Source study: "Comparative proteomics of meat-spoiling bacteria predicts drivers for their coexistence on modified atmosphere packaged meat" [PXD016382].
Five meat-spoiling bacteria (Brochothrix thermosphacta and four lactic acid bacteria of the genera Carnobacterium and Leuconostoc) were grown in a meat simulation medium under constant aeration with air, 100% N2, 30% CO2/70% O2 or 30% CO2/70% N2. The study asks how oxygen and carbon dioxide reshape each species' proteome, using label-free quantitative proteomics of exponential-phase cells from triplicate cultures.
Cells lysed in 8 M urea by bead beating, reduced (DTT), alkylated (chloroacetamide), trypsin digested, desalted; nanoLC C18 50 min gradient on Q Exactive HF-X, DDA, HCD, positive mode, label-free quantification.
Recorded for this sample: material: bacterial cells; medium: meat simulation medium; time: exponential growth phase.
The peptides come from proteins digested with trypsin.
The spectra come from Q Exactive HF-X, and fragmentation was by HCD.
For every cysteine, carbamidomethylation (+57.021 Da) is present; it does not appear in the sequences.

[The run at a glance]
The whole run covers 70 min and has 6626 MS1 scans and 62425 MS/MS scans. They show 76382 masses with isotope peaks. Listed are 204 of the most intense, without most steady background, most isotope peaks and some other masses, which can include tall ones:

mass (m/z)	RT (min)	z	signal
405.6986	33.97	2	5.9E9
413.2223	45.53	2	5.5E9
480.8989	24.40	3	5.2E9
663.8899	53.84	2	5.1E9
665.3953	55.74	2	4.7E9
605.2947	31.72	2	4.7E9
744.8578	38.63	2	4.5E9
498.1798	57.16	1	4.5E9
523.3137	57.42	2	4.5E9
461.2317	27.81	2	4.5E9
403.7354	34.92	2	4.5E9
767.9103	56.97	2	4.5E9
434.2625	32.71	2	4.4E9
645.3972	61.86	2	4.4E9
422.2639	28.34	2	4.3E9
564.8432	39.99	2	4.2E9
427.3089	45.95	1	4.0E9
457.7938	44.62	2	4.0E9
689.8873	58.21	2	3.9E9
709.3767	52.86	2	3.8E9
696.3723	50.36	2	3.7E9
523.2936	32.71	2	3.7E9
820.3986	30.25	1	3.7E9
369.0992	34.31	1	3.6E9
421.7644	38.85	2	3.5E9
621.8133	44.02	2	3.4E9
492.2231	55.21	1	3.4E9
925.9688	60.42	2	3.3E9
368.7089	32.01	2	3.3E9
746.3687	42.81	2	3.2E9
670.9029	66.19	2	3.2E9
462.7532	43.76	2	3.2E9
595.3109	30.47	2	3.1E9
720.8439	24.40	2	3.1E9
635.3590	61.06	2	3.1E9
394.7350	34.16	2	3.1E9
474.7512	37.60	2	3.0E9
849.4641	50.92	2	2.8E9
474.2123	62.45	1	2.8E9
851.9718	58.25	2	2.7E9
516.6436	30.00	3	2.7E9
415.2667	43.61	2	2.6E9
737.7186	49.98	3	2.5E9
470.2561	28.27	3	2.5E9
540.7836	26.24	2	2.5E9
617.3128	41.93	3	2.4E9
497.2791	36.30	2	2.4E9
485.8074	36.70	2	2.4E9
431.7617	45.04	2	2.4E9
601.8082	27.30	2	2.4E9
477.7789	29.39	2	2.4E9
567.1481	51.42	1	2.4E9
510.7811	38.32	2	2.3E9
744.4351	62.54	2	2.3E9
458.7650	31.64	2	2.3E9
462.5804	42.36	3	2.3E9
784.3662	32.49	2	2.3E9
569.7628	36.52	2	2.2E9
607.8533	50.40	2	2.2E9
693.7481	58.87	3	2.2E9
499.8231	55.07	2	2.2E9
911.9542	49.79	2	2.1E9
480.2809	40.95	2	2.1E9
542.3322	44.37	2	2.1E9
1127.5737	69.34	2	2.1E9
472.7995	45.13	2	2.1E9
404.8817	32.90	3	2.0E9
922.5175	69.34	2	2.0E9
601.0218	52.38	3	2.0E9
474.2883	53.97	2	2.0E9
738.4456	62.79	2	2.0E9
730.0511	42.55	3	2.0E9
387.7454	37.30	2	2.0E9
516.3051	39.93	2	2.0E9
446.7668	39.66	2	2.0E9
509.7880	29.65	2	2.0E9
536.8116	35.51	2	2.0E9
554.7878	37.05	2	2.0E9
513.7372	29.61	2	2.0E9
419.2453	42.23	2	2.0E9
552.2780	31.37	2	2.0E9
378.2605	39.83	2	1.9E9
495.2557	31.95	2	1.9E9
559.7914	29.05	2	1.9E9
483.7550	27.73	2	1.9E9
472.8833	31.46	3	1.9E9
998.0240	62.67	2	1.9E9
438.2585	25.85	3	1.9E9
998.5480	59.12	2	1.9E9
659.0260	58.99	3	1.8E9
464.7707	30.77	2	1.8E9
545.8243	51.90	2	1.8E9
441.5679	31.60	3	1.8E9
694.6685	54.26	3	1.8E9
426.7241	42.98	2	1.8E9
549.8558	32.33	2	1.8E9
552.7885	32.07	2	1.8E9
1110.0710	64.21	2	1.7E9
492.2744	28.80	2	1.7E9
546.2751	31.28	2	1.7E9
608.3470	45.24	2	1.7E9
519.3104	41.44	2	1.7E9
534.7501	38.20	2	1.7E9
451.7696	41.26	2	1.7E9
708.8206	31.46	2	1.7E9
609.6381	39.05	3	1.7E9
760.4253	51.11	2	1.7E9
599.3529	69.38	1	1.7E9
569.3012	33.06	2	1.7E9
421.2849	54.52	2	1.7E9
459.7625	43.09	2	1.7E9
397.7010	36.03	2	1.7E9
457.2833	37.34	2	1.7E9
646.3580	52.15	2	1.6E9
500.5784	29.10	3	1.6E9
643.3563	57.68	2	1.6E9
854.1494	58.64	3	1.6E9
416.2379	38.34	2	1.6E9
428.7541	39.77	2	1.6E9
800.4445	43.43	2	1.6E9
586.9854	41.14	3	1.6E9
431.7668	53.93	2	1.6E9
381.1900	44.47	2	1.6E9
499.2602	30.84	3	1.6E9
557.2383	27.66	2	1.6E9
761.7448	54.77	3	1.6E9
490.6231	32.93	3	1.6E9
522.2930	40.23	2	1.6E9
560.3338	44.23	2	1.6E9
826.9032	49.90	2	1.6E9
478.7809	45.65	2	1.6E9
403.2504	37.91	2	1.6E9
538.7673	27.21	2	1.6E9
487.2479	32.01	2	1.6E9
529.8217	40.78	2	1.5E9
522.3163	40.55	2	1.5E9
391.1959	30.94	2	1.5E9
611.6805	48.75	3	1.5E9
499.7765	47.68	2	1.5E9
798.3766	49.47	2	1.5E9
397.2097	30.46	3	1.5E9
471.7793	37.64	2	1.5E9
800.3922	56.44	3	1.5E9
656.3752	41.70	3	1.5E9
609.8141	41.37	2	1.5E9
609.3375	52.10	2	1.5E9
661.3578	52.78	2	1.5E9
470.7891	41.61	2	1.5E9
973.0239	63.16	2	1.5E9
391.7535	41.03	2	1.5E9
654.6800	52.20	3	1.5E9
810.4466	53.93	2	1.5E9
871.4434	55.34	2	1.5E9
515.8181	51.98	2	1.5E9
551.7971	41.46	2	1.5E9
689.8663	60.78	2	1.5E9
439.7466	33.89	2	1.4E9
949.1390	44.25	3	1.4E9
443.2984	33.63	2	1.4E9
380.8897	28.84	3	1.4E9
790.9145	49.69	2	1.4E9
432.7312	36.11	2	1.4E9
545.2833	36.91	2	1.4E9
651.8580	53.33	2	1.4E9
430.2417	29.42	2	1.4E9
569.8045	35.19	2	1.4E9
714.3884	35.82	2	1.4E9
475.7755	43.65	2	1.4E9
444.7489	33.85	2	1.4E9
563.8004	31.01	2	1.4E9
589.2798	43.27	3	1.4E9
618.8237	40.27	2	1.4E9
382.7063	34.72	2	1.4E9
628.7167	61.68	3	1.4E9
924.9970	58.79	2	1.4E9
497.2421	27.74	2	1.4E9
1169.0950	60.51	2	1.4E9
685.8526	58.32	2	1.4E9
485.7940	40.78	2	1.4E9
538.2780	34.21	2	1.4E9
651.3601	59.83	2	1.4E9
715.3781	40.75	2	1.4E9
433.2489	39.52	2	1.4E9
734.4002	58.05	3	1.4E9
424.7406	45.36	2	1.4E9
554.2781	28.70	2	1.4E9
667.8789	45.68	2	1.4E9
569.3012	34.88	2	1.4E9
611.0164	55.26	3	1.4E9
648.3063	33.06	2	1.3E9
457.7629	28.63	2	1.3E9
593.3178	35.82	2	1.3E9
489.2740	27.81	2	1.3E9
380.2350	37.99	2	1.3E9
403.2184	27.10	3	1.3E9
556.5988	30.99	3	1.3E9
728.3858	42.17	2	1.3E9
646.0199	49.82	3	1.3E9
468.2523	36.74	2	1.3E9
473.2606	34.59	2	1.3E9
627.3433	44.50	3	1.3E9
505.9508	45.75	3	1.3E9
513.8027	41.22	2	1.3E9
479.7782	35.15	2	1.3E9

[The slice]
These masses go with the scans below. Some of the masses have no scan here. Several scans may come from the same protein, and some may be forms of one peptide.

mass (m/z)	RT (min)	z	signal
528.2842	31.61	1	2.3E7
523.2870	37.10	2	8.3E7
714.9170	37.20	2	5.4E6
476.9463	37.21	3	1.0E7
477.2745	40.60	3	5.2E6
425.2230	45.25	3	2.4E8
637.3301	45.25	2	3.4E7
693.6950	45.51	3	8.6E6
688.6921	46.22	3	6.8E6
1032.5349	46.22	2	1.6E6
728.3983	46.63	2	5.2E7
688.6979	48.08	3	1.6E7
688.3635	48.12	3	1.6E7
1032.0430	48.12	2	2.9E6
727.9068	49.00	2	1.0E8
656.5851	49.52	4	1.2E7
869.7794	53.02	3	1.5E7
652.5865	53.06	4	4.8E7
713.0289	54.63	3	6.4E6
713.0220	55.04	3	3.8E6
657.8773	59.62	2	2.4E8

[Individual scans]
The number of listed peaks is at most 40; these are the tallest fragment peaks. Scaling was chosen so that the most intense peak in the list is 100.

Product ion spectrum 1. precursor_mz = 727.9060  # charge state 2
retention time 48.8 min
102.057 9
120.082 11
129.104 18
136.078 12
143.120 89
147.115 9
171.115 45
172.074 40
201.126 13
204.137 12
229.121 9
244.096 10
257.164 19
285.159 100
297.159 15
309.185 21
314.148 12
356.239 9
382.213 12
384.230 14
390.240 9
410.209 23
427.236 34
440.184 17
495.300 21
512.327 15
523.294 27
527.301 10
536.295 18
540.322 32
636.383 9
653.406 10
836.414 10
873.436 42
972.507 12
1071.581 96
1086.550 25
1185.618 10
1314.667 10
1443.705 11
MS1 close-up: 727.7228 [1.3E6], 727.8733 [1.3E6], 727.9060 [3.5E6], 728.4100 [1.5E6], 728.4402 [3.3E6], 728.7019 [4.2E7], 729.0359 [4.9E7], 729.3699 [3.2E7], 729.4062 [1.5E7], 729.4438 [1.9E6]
Potential peptides:
1) GNLVPDEVTNGIVK: highly likely
From: Adenylate kinase (adk, A0AAW9JXV1)
Fragment annotation: y1 147.115 | y10 1071.581 | y10^2 536.295 | b2 172.074 | b3 285.159 | b4 384.230 | y1-18 129.104 | a3 257.164 | imm E 102.057

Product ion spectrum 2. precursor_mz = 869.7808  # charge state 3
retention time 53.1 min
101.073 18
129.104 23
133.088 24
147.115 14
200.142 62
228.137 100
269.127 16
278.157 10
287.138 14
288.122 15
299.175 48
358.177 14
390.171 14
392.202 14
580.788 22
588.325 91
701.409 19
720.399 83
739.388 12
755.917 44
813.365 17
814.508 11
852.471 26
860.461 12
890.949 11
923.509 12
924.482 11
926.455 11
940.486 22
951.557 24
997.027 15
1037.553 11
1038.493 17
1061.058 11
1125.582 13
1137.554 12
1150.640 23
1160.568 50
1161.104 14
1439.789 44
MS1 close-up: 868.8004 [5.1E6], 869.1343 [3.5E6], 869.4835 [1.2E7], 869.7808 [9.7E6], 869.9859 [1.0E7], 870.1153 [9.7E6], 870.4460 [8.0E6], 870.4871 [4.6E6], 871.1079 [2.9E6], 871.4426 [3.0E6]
Potential peptides:
1) GTQAEQIVDTYKIPHISTGDMFR: highly likely
From: Adenylate kinase (adk, A0AAW9JXV1)
Fragment annotation: y7 813.365 | y8 926.455 | y10 1160.568 | y10^2 580.788 | y15^2 890.949 | y16^2 940.486 | y17^2 997.027 | y18^2 1061.058 | y19^2 1125.582 | y20^2 1161.104 | b3 287.138 | b4 358.177 | b3-18 269.127 | imm Q 101.073
Likely co-fragmented peptide: NIAPYEVHLIPVNMK, 2+, precursor 869.48. Ions: y1 147.115 | b2 228.137 | y2 278.157 | b3 299.175 | y3 392.202 | y5 588.325 | y6 701.409 | y8 951.557 | b9 1037.553 | b10 1150.640 | y12 1439.789

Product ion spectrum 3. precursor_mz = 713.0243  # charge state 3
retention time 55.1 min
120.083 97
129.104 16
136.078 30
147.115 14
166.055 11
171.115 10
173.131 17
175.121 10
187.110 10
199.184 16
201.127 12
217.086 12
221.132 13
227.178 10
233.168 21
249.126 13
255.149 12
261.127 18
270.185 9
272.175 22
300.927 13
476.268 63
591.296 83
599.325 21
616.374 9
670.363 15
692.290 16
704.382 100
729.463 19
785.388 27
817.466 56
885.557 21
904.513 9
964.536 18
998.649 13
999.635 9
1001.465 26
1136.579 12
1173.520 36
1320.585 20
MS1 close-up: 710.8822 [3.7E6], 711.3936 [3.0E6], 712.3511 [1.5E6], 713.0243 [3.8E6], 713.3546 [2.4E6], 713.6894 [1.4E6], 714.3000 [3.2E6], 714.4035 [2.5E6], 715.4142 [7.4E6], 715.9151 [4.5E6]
Potential peptides:
1) ERLAEADTDN[Deamidated]GFLLDGFPR: highly likely
From: Adenylate kinase (adk, A0AAW9JXV1)
Fragment annotation: y1 175.121 | y2 272.175 | y4 476.268 | y5 591.296 | y6 704.382 | y7 817.466 | y8 964.536 | y10 1136.579 | b5 599.325 | b6 670.363 | b7 785.388 | b9 1001.465 | b11 1173.520 | b12 1320.585 | y2-17 255.149 | int. LL-28 199.184 | int. DT 217.086 | int. LL 227.178 | imm F 120.083

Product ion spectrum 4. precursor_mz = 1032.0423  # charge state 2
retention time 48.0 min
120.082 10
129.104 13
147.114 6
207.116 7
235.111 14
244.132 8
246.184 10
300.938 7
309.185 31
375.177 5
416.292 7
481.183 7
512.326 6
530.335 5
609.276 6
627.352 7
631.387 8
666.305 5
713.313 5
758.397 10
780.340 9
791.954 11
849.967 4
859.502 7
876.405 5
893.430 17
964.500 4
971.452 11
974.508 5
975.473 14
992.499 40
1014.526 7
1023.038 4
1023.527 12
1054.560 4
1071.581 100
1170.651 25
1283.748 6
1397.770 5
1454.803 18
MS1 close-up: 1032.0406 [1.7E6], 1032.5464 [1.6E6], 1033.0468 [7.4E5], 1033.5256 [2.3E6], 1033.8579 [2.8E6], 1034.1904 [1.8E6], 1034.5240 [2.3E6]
Relative to scan 1, this peptide measures about 608.27 Da heavier. Recurring here: scan 1's y1 and y10. Moved by the same mass: scan 1's b2 to 780.340 (b7 here), b3 to 893.430 (b8 here), b4 to 992.499 (b9 here).
Potential peptides:
1) AYMDKGNLVPDEVTNGIVK: almost certain
From: Adenylate kinase (adk, A0AAW9JXV1)
Fragment annotation: y1 147.114 | y2 246.184 | y4 416.292 | y5 530.335 | y6 631.387 | y8 859.502 | y10 1071.581 | y11 1170.651 | y12 1283.748 | y13 1397.770 | y14 1454.803 | y15^2 791.954 | b2 235.111 | b4 481.183 | b5 609.276 | b6 666.305 | b7 780.340 | b8 893.430 | b9 992.499 | y1-18 129.104 | y10-17 1054.560 | b8-17 876.405 | b9-17 975.473 | a2 207.116 | a9 964.500 | precursor-18^2 1023.038 | precursor-17^2 1023.527 | int. DK 244.132 | int. MDK 375.177

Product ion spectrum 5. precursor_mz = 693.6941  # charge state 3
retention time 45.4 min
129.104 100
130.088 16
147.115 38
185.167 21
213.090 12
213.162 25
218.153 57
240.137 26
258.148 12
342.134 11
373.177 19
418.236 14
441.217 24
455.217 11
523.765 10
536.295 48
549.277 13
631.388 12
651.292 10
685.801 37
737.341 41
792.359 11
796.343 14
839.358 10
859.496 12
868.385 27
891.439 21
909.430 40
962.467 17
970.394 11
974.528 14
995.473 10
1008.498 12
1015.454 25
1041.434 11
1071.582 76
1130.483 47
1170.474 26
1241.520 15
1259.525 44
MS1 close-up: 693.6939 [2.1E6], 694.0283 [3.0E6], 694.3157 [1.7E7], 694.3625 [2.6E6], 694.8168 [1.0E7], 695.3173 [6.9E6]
Relative to scan 4, the neutral mass is about 15.99 Da heavier. Recurring here: that scan's y1, y6, y8 and y10. Moved by the same mass: scan 4's b7 to 796.343, b8 to 909.430, b9 to 1008.498.
Potential peptides:
1) AYM[Oxidation]DKGNLVPDEVTNGIVK: highly likely
From: Adenylate kinase (adk, A0AAW9JXV1)
Fragment annotation: y1 147.115 | y6 631.388 | y8 859.496 | y9 974.528 | y10 1071.582 | y10^2 536.295 | b7 796.343 | b8 909.430 | b8^2 455.217 | b9 1008.498 | y1-18 129.104 | y1-17 130.088 | int. PDE 342.134
Likely co-fragmented peptide: KEDFMGMMAEAK, 2+, precursor 694.32. Ions: y2 218.153 | b2 258.148 | b3 373.177 | y4 418.236 | y5 549.277 | b5 651.292 | y7 737.341 | b7 839.358 | y8 868.385 | b8 970.394 | y9 1015.454 | b9 1041.434 | y10 1130.483 | b10 1170.474 | b11 1241.520 | y11 1259.525

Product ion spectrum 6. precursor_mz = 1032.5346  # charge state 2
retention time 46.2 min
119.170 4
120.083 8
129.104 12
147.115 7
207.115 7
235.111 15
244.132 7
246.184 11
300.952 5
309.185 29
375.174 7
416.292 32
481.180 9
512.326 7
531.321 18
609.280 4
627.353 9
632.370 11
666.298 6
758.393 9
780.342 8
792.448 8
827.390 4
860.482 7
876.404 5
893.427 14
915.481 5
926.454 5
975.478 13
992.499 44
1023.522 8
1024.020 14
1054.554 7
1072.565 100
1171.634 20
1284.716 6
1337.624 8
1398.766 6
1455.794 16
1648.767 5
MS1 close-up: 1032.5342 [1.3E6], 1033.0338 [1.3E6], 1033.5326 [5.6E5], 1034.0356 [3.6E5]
Compared with scan 4, the neutral mass is about 0.98 Da heavier. Shared peaks include scan 4's b5, b6, b7, b8, b9, y1, y2 and y4. Moved by the same mass: that scan's y5 to 531.321, y6 to 632.370, y8 to 860.482, y10 to 1072.565, y11 to 1171.634.
Potential peptides:
1) AYMDKGNLVPDEVTN[Deamidated]GIVK: almost certain
From: Adenylate kinase (adk, A0AAW9JXV1)
Fragment annotation: y1 147.115 | y2 246.184 | y4 416.292 | y5 531.321 | y6 632.370 | y8 860.482 | y10 1072.565 | y11 1171.634 | y12 1284.716 | y13 1398.766 | y14 1455.794 | y15^2 792.448 | y17^2 915.481 | b2 235.111 | b4 481.180 | b5 609.280 | b6 666.298 | b7 780.342 | b8 893.427 | b9 992.499 | b15 1648.767 | y1-18 129.104 | y10-18 1054.554 | b8-17 876.404 | b9-17 975.478 | a2 207.115 | precursor-18^2 1023.522 | precursor-17^2 1024.020 | int. DK 244.132 | int. MDK 375.174

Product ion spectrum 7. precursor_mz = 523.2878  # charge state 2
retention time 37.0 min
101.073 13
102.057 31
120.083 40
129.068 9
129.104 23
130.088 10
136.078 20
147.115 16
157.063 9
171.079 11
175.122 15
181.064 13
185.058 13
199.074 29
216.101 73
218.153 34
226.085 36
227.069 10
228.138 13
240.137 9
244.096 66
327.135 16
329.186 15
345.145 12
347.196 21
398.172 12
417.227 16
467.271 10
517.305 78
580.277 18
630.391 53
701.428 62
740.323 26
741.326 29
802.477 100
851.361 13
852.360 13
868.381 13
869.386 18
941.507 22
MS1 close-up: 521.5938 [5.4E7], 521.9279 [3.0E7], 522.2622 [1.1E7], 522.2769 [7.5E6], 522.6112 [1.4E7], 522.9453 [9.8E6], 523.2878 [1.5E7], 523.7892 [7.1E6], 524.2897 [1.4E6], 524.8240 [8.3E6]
Potential peptides:
1) NETALGLEAK: almost certain
From: Adenylate kinase (adk, A0AAW9JXV1)
Fragment annotation: y1 147.115 | y2 218.153 | y3 347.196 | y5 517.305 | y6 630.391 | y7 701.428 | y8 802.477 | b2 244.096 | b3 345.145 | y1-18 129.104 | y1-17 130.088 | y3-18 329.186 | b2-18 226.085 | b2-17 227.069 | b3-18 327.135 | b4-18 398.172 | a2 216.101 | imm E 102.057

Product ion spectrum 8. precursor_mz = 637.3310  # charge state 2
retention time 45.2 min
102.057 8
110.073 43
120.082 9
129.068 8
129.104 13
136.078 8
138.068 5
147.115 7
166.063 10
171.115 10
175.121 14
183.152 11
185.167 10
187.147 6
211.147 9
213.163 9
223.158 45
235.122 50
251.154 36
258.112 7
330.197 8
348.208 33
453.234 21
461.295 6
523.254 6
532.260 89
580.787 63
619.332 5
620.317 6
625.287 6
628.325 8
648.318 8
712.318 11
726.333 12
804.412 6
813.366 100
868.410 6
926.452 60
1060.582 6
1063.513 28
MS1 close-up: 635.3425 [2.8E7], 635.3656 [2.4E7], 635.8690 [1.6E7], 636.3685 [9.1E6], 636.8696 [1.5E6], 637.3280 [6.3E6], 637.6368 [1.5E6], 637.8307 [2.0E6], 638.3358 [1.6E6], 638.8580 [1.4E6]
Relative to scan 2, the neutral mass is about 1333.67 Da lighter. Recurring here: scan 2's y7, y8 and y10^2.
Potential peptides:
1) IPHISTGDMFR: almost certain
From: Adenylate kinase (adk, A0AAW9JXV1)
Fragment annotation: y1 175.121 | y3 453.234 | y5 625.287 | y6 726.333 | y7 813.366 | y8 926.452 | y9 1063.513 | y9^2 532.260 | y10^2 580.787 | b2 211.147 | b3 348.208 | b4 461.295 | y9-18^2 523.254 | b3-18 330.197 | a2 183.152 | precursor-18^2 628.325 | int. HI-28 223.158 | int. PH 235.122 | int. HI 251.154 | imm H 110.073 | imm F 120.082

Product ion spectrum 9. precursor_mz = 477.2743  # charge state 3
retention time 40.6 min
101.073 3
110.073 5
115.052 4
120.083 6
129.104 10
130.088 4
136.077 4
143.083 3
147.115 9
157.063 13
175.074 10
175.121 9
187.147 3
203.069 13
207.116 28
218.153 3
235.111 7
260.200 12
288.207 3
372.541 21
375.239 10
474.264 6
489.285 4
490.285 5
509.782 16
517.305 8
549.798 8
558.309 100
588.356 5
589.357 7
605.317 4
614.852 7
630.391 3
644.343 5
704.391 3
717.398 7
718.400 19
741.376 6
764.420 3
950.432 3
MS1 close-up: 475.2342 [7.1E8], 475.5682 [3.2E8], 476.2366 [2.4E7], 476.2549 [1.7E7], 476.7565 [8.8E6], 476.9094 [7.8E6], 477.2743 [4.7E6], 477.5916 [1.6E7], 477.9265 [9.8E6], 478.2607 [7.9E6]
Against scan 7, the neutral mass is about 384.24 Da heavier. Shared peaks include that scan's y1, y2, y5 and y6.
Potential peptides:
1) AAIKN[Deamidated]ETALGLEAK: more likely than not
From: Adenylate kinase (adk, A0AAW9JXV1), if the peptide is right
Fragment annotation: y1 147.115 | y2 218.153 | y5 517.305 | y6 630.391 | b2 143.083 | y1-18 129.104 | y1-17 130.088

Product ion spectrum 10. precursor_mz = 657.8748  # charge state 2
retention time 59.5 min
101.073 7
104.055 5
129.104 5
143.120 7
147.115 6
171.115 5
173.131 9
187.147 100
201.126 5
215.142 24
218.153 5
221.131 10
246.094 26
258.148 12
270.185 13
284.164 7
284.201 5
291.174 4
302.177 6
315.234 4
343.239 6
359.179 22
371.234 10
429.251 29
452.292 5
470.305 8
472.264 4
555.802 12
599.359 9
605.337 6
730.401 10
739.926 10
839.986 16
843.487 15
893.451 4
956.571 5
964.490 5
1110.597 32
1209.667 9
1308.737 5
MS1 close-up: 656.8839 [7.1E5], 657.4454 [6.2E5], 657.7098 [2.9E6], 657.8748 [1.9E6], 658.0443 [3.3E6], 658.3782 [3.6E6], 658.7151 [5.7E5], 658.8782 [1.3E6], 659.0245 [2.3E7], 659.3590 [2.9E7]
Potential peptides:
1) MNLILMGLPGAGK: almost certain
From: Adenylate kinase (adk, A0AAW9JXV1)
Fragment annotation: y1 147.115 | y5 429.251 | y7 599.359 | y8 730.401 | y9 843.487 | y10 956.571 | b2 246.094 | b3 359.179 | b4 472.264 | y1-18 129.104 | y3-17 258.148 | imm M 104.055

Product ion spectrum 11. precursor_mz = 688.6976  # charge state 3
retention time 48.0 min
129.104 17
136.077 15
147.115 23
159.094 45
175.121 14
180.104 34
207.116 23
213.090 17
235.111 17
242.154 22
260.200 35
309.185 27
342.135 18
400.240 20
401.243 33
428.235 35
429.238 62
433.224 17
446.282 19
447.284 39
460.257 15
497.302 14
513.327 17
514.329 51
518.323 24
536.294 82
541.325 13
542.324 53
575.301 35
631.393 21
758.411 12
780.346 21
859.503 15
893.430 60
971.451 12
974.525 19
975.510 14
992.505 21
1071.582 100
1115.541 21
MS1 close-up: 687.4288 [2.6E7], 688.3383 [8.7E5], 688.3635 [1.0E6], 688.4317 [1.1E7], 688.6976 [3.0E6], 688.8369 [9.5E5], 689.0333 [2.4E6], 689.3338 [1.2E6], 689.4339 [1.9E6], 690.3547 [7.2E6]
Potential peptides:
1) AYMDKGNLVPDEVTNGIVK as its M+1 isotope: highly likely
From: Adenylate kinase (adk, A0AAW9JXV1)
Fragment annotation: y1 147.115 | y8 859.503 | y9 974.525 | y10 1071.582 | y10^2 536.294 | b2 235.111 | b7 780.346 | b8 893.430 | b9 992.505 | y1-18 129.104 | a2 207.116 | int. PDE 342.135 | imm Y 136.077

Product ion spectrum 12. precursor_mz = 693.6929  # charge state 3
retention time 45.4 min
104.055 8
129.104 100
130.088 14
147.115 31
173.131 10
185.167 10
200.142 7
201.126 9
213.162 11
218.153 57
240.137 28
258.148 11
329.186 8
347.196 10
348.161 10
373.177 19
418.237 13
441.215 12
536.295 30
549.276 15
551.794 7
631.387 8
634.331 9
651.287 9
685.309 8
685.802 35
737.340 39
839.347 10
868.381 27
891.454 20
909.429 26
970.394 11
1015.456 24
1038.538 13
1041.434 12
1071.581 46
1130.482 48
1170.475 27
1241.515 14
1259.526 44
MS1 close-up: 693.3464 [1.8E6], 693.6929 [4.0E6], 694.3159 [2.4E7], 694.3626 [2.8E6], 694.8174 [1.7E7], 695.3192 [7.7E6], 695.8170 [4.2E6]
Same precursor as scan 5 and at about the same time. Shared peaks include scan 5's b8, y1, y6, y10 and y10^2.
Potential peptides:
1) AYM[Oxidation]DKGNLVPDEVTNGIVK: about even
From: Adenylate kinase (adk, A0AAW9JXV1), if the peptide is right
Fragment annotation: y1 147.115 | y6 631.387 | y10 1071.581 | y10^2 536.295 | b8 909.429 | y1-18 129.104 | y1-17 130.088 | imm M 104.055
Likely co-fragmented peptide: KEDFMGMMAEAK, 2+, precursor 694.32. Ions: y2 218.153 | b2 258.148 | y3 347.196 | b3 373.177 | y4 418.237 | y5 549.276 | b5 651.287 | y7 737.340 | y8 868.381 | b8 970.394 | y9 1015.456 | b9 1041.434 | y10 1130.482 | b10 1170.475 | b11 1241.515 | y11 1259.526

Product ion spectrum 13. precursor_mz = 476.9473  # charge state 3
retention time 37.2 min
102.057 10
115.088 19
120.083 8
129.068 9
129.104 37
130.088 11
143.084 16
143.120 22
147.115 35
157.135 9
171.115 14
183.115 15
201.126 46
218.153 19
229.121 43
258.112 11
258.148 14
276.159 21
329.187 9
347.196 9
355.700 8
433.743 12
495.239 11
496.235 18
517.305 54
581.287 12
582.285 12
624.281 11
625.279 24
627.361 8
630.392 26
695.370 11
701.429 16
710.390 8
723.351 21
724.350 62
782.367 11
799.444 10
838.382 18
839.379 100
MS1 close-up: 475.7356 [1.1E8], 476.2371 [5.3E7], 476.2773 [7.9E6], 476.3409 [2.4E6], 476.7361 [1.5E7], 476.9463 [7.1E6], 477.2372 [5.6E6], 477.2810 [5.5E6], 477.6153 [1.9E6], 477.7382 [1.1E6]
Against scan 7, the neutral mass is about 383.26 Da heavier. The peaks in common include that scan's y1, y2, y3, y5, y6 and y7. Shifted by that mass: that scan's b2 to 627.361 (b6 here).
Potential peptides:
1) AAIKNETALGLEAK: almost certain
From: Adenylate kinase (adk, A0AAW9JXV1)
Fragment annotation: y1 147.115 | y2 218.153 | y3 347.196 | y5 517.305 | y6 630.392 | y7 701.429 | b2 143.084 | b6 627.361 | b8 799.444 | y1-18 129.104 | y1-17 130.088 | y2-17 201.126 | y3-18 329.187 | b7-18 710.390 | b7-18^2 355.700 | a2 115.088 | imm E 102.057

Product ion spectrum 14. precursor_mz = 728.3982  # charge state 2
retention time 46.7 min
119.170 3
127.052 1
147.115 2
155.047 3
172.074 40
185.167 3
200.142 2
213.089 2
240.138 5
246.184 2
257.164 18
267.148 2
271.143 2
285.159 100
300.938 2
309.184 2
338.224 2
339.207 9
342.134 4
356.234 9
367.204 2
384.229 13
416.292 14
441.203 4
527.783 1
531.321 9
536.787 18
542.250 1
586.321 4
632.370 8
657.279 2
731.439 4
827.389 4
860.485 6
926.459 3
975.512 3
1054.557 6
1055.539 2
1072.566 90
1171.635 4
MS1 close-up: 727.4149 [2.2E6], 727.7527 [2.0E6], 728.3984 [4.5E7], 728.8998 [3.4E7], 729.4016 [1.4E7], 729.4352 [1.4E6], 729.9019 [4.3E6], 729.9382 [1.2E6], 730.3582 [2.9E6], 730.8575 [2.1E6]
Relative to scan 1, this peptide measures about 0.98 Da heavier. The peaks in common include scan 1's b2, b3, b4 and y1. Shifted by that mass, divided by the ion's charge: scan 1's y10 to 1072.566, y10^2 to 536.787.
Potential peptides:
1) GNLVPDEVTN[Deamidated]GIVK: almost certain
From: Adenylate kinase (adk, A0AAW9JXV1)
Fragment annotation: y1 147.115 | y2 246.184 | y4 416.292 | y5 531.321 | y6 632.370 | y7 731.439 | y8 860.485 | y9 975.512 | y10 1072.566 | y10^2 536.787 | y11 1171.635 | y11^2 586.321 | b2 172.074 | b3 285.159 | b4 384.229 | y10-18 1054.557 | y10-17 1055.539 | y10-18^2 527.783 | b2-17 155.047 | b3-18 267.148 | b4-17 367.204 | a3 257.164 | a4 356.234 | int. PD 213.089 | int. PDE 342.134 | int. VPDE 441.203 | int. PDEVT 542.250 | int. PDEVTN[Deamidated] 657.279

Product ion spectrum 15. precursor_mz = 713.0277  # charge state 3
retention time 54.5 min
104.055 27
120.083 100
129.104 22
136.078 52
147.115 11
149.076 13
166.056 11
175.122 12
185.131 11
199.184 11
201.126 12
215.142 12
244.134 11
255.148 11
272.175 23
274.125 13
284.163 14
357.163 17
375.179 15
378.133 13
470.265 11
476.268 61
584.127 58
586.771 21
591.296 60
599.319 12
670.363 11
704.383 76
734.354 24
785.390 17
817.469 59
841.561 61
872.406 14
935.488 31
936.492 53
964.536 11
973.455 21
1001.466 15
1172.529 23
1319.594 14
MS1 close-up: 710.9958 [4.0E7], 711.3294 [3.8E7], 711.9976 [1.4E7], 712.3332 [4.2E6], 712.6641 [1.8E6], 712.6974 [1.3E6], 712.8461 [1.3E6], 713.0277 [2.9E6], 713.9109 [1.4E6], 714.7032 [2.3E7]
Potential peptides:
1) ERLAEADTDNGFLLDGFPR as its M+1 isotope: almost certain
From: Adenylate kinase (adk, A0AAW9JXV1)
Fragment annotation: y1 175.122 | y2 272.175 | y4 476.268 | y5 591.296 | y6 704.383 | y7 817.469 | y8 964.536 | b5 599.319 | b6 670.363 | b7 785.390 | b9 1001.466 | b11 1172.529 | b11^2 586.771 | b12 1319.594 | y2-17 255.148 | int. LA 185.131 | imm F 120.083

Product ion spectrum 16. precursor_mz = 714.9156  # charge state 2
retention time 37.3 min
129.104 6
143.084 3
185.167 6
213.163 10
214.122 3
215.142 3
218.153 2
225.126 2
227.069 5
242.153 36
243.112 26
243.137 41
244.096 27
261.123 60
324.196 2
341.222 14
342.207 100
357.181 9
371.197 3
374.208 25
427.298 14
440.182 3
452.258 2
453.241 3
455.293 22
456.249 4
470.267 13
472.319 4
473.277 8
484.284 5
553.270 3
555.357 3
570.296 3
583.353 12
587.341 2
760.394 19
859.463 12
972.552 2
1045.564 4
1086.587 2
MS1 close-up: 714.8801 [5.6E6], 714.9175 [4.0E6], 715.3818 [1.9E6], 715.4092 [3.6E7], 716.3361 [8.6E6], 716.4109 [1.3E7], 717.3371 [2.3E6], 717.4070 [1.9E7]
Potential peptides:
1) AAIKNETALGLEAK: about even
From: Adenylate kinase (adk, A0AAW9JXV1), if the peptide is right
Fragment annotation: y2 218.153 | y10 1045.564 | b2 143.084 | y7-18^2 342.207

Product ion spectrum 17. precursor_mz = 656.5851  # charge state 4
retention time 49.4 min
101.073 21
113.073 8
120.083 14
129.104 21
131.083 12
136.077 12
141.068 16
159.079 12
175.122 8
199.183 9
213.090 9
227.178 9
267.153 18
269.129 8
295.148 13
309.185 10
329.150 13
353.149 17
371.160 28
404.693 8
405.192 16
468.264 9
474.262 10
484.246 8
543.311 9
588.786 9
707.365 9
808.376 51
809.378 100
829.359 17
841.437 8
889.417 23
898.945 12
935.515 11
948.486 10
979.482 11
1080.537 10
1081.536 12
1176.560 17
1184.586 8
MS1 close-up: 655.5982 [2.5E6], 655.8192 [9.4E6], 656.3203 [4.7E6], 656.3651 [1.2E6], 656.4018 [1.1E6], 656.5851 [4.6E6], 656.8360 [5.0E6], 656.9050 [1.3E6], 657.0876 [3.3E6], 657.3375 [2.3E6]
Compared with scan 2, this peptide measures about 15.99 Da heavier. Moved by the same mass, divided by the ion's charge: scan 2's y7 to 829.359, y10 to 1176.560, y10^2 to 588.786, y15^2 to 898.945, y16^2 to 948.486.
Potential peptides:
1) GTQAEQIVDTYKIPHISTGDM[Oxidation]FR: highly likely
From: Adenylate kinase (adk, A0AAW9JXV1)
Fragment annotation: y1 175.122 | y7 829.359 | y10 1176.560 | y10^2 588.786 | y15^2 898.945 | y16^2 948.486 | b2 159.079 | b15^2 841.437 | b2-18 141.068 | b3-18 269.129 | a2 131.083 | int. QAE 329.150 | imm Q 101.073 | imm F 120.083 | imm Y 136.077

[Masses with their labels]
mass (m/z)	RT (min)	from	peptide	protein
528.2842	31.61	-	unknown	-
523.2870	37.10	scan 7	NETALGLEAK	adk
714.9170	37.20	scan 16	AAIKNETALGLEAK (uncertain)	adk, if the peptide is right
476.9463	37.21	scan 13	AAIKNETALGLEAK	adk
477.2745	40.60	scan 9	AAIKN[Deamidated]ETALGLEAK (uncertain)	adk, if the peptide is right
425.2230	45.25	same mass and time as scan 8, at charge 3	IPHISTGDMFR	adk
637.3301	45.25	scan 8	IPHISTGDMFR	adk
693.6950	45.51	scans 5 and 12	AYM[Oxidation]DKGNLVPDEVTNGIVK	adk
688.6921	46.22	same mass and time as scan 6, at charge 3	AYMDKGNLVPDEVTN[Deamidated]GIVK	adk
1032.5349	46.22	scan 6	AYMDKGNLVPDEVTN[Deamidated]GIVK	adk
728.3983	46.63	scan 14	GNLVPDEVTN[Deamidated]GIVK	adk
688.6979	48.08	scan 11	AYMDKGNLVPDEVTNGIVK as its M+1 isotope	adk
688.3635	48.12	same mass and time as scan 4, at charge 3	AYMDKGNLVPDEVTNGIVK	adk
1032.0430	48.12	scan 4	AYMDKGNLVPDEVTNGIVK	adk
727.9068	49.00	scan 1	GNLVPDEVTNGIVK	adk
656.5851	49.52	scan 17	GTQAEQIVDTYKIPHISTGDM[Oxidation]FR	adk
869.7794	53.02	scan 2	GTQAEQIVDTYKIPHISTGDMFR	adk
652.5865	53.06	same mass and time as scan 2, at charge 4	GTQAEQIVDTYKIPHISTGDMFR	adk
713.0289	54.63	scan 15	ERLAEADTDNGFLLDGFPR as its M+1 isotope	adk
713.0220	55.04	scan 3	ERLAEADTDN[Deamidated]GFLLDGFPR	adk
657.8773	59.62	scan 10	MNLILMGLPGAGK	adk

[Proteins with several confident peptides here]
- Scans 1, 2, 3, 4, 5, 6, 7, 8, 10, 11, 13, 14, 15 and 17: 8 peptides of Adenylate kinase (adk, A0AAW9JXV1). These scans cover residues 1-88 of its 215 residues. Scans 9, 12 and 16 may belong here too.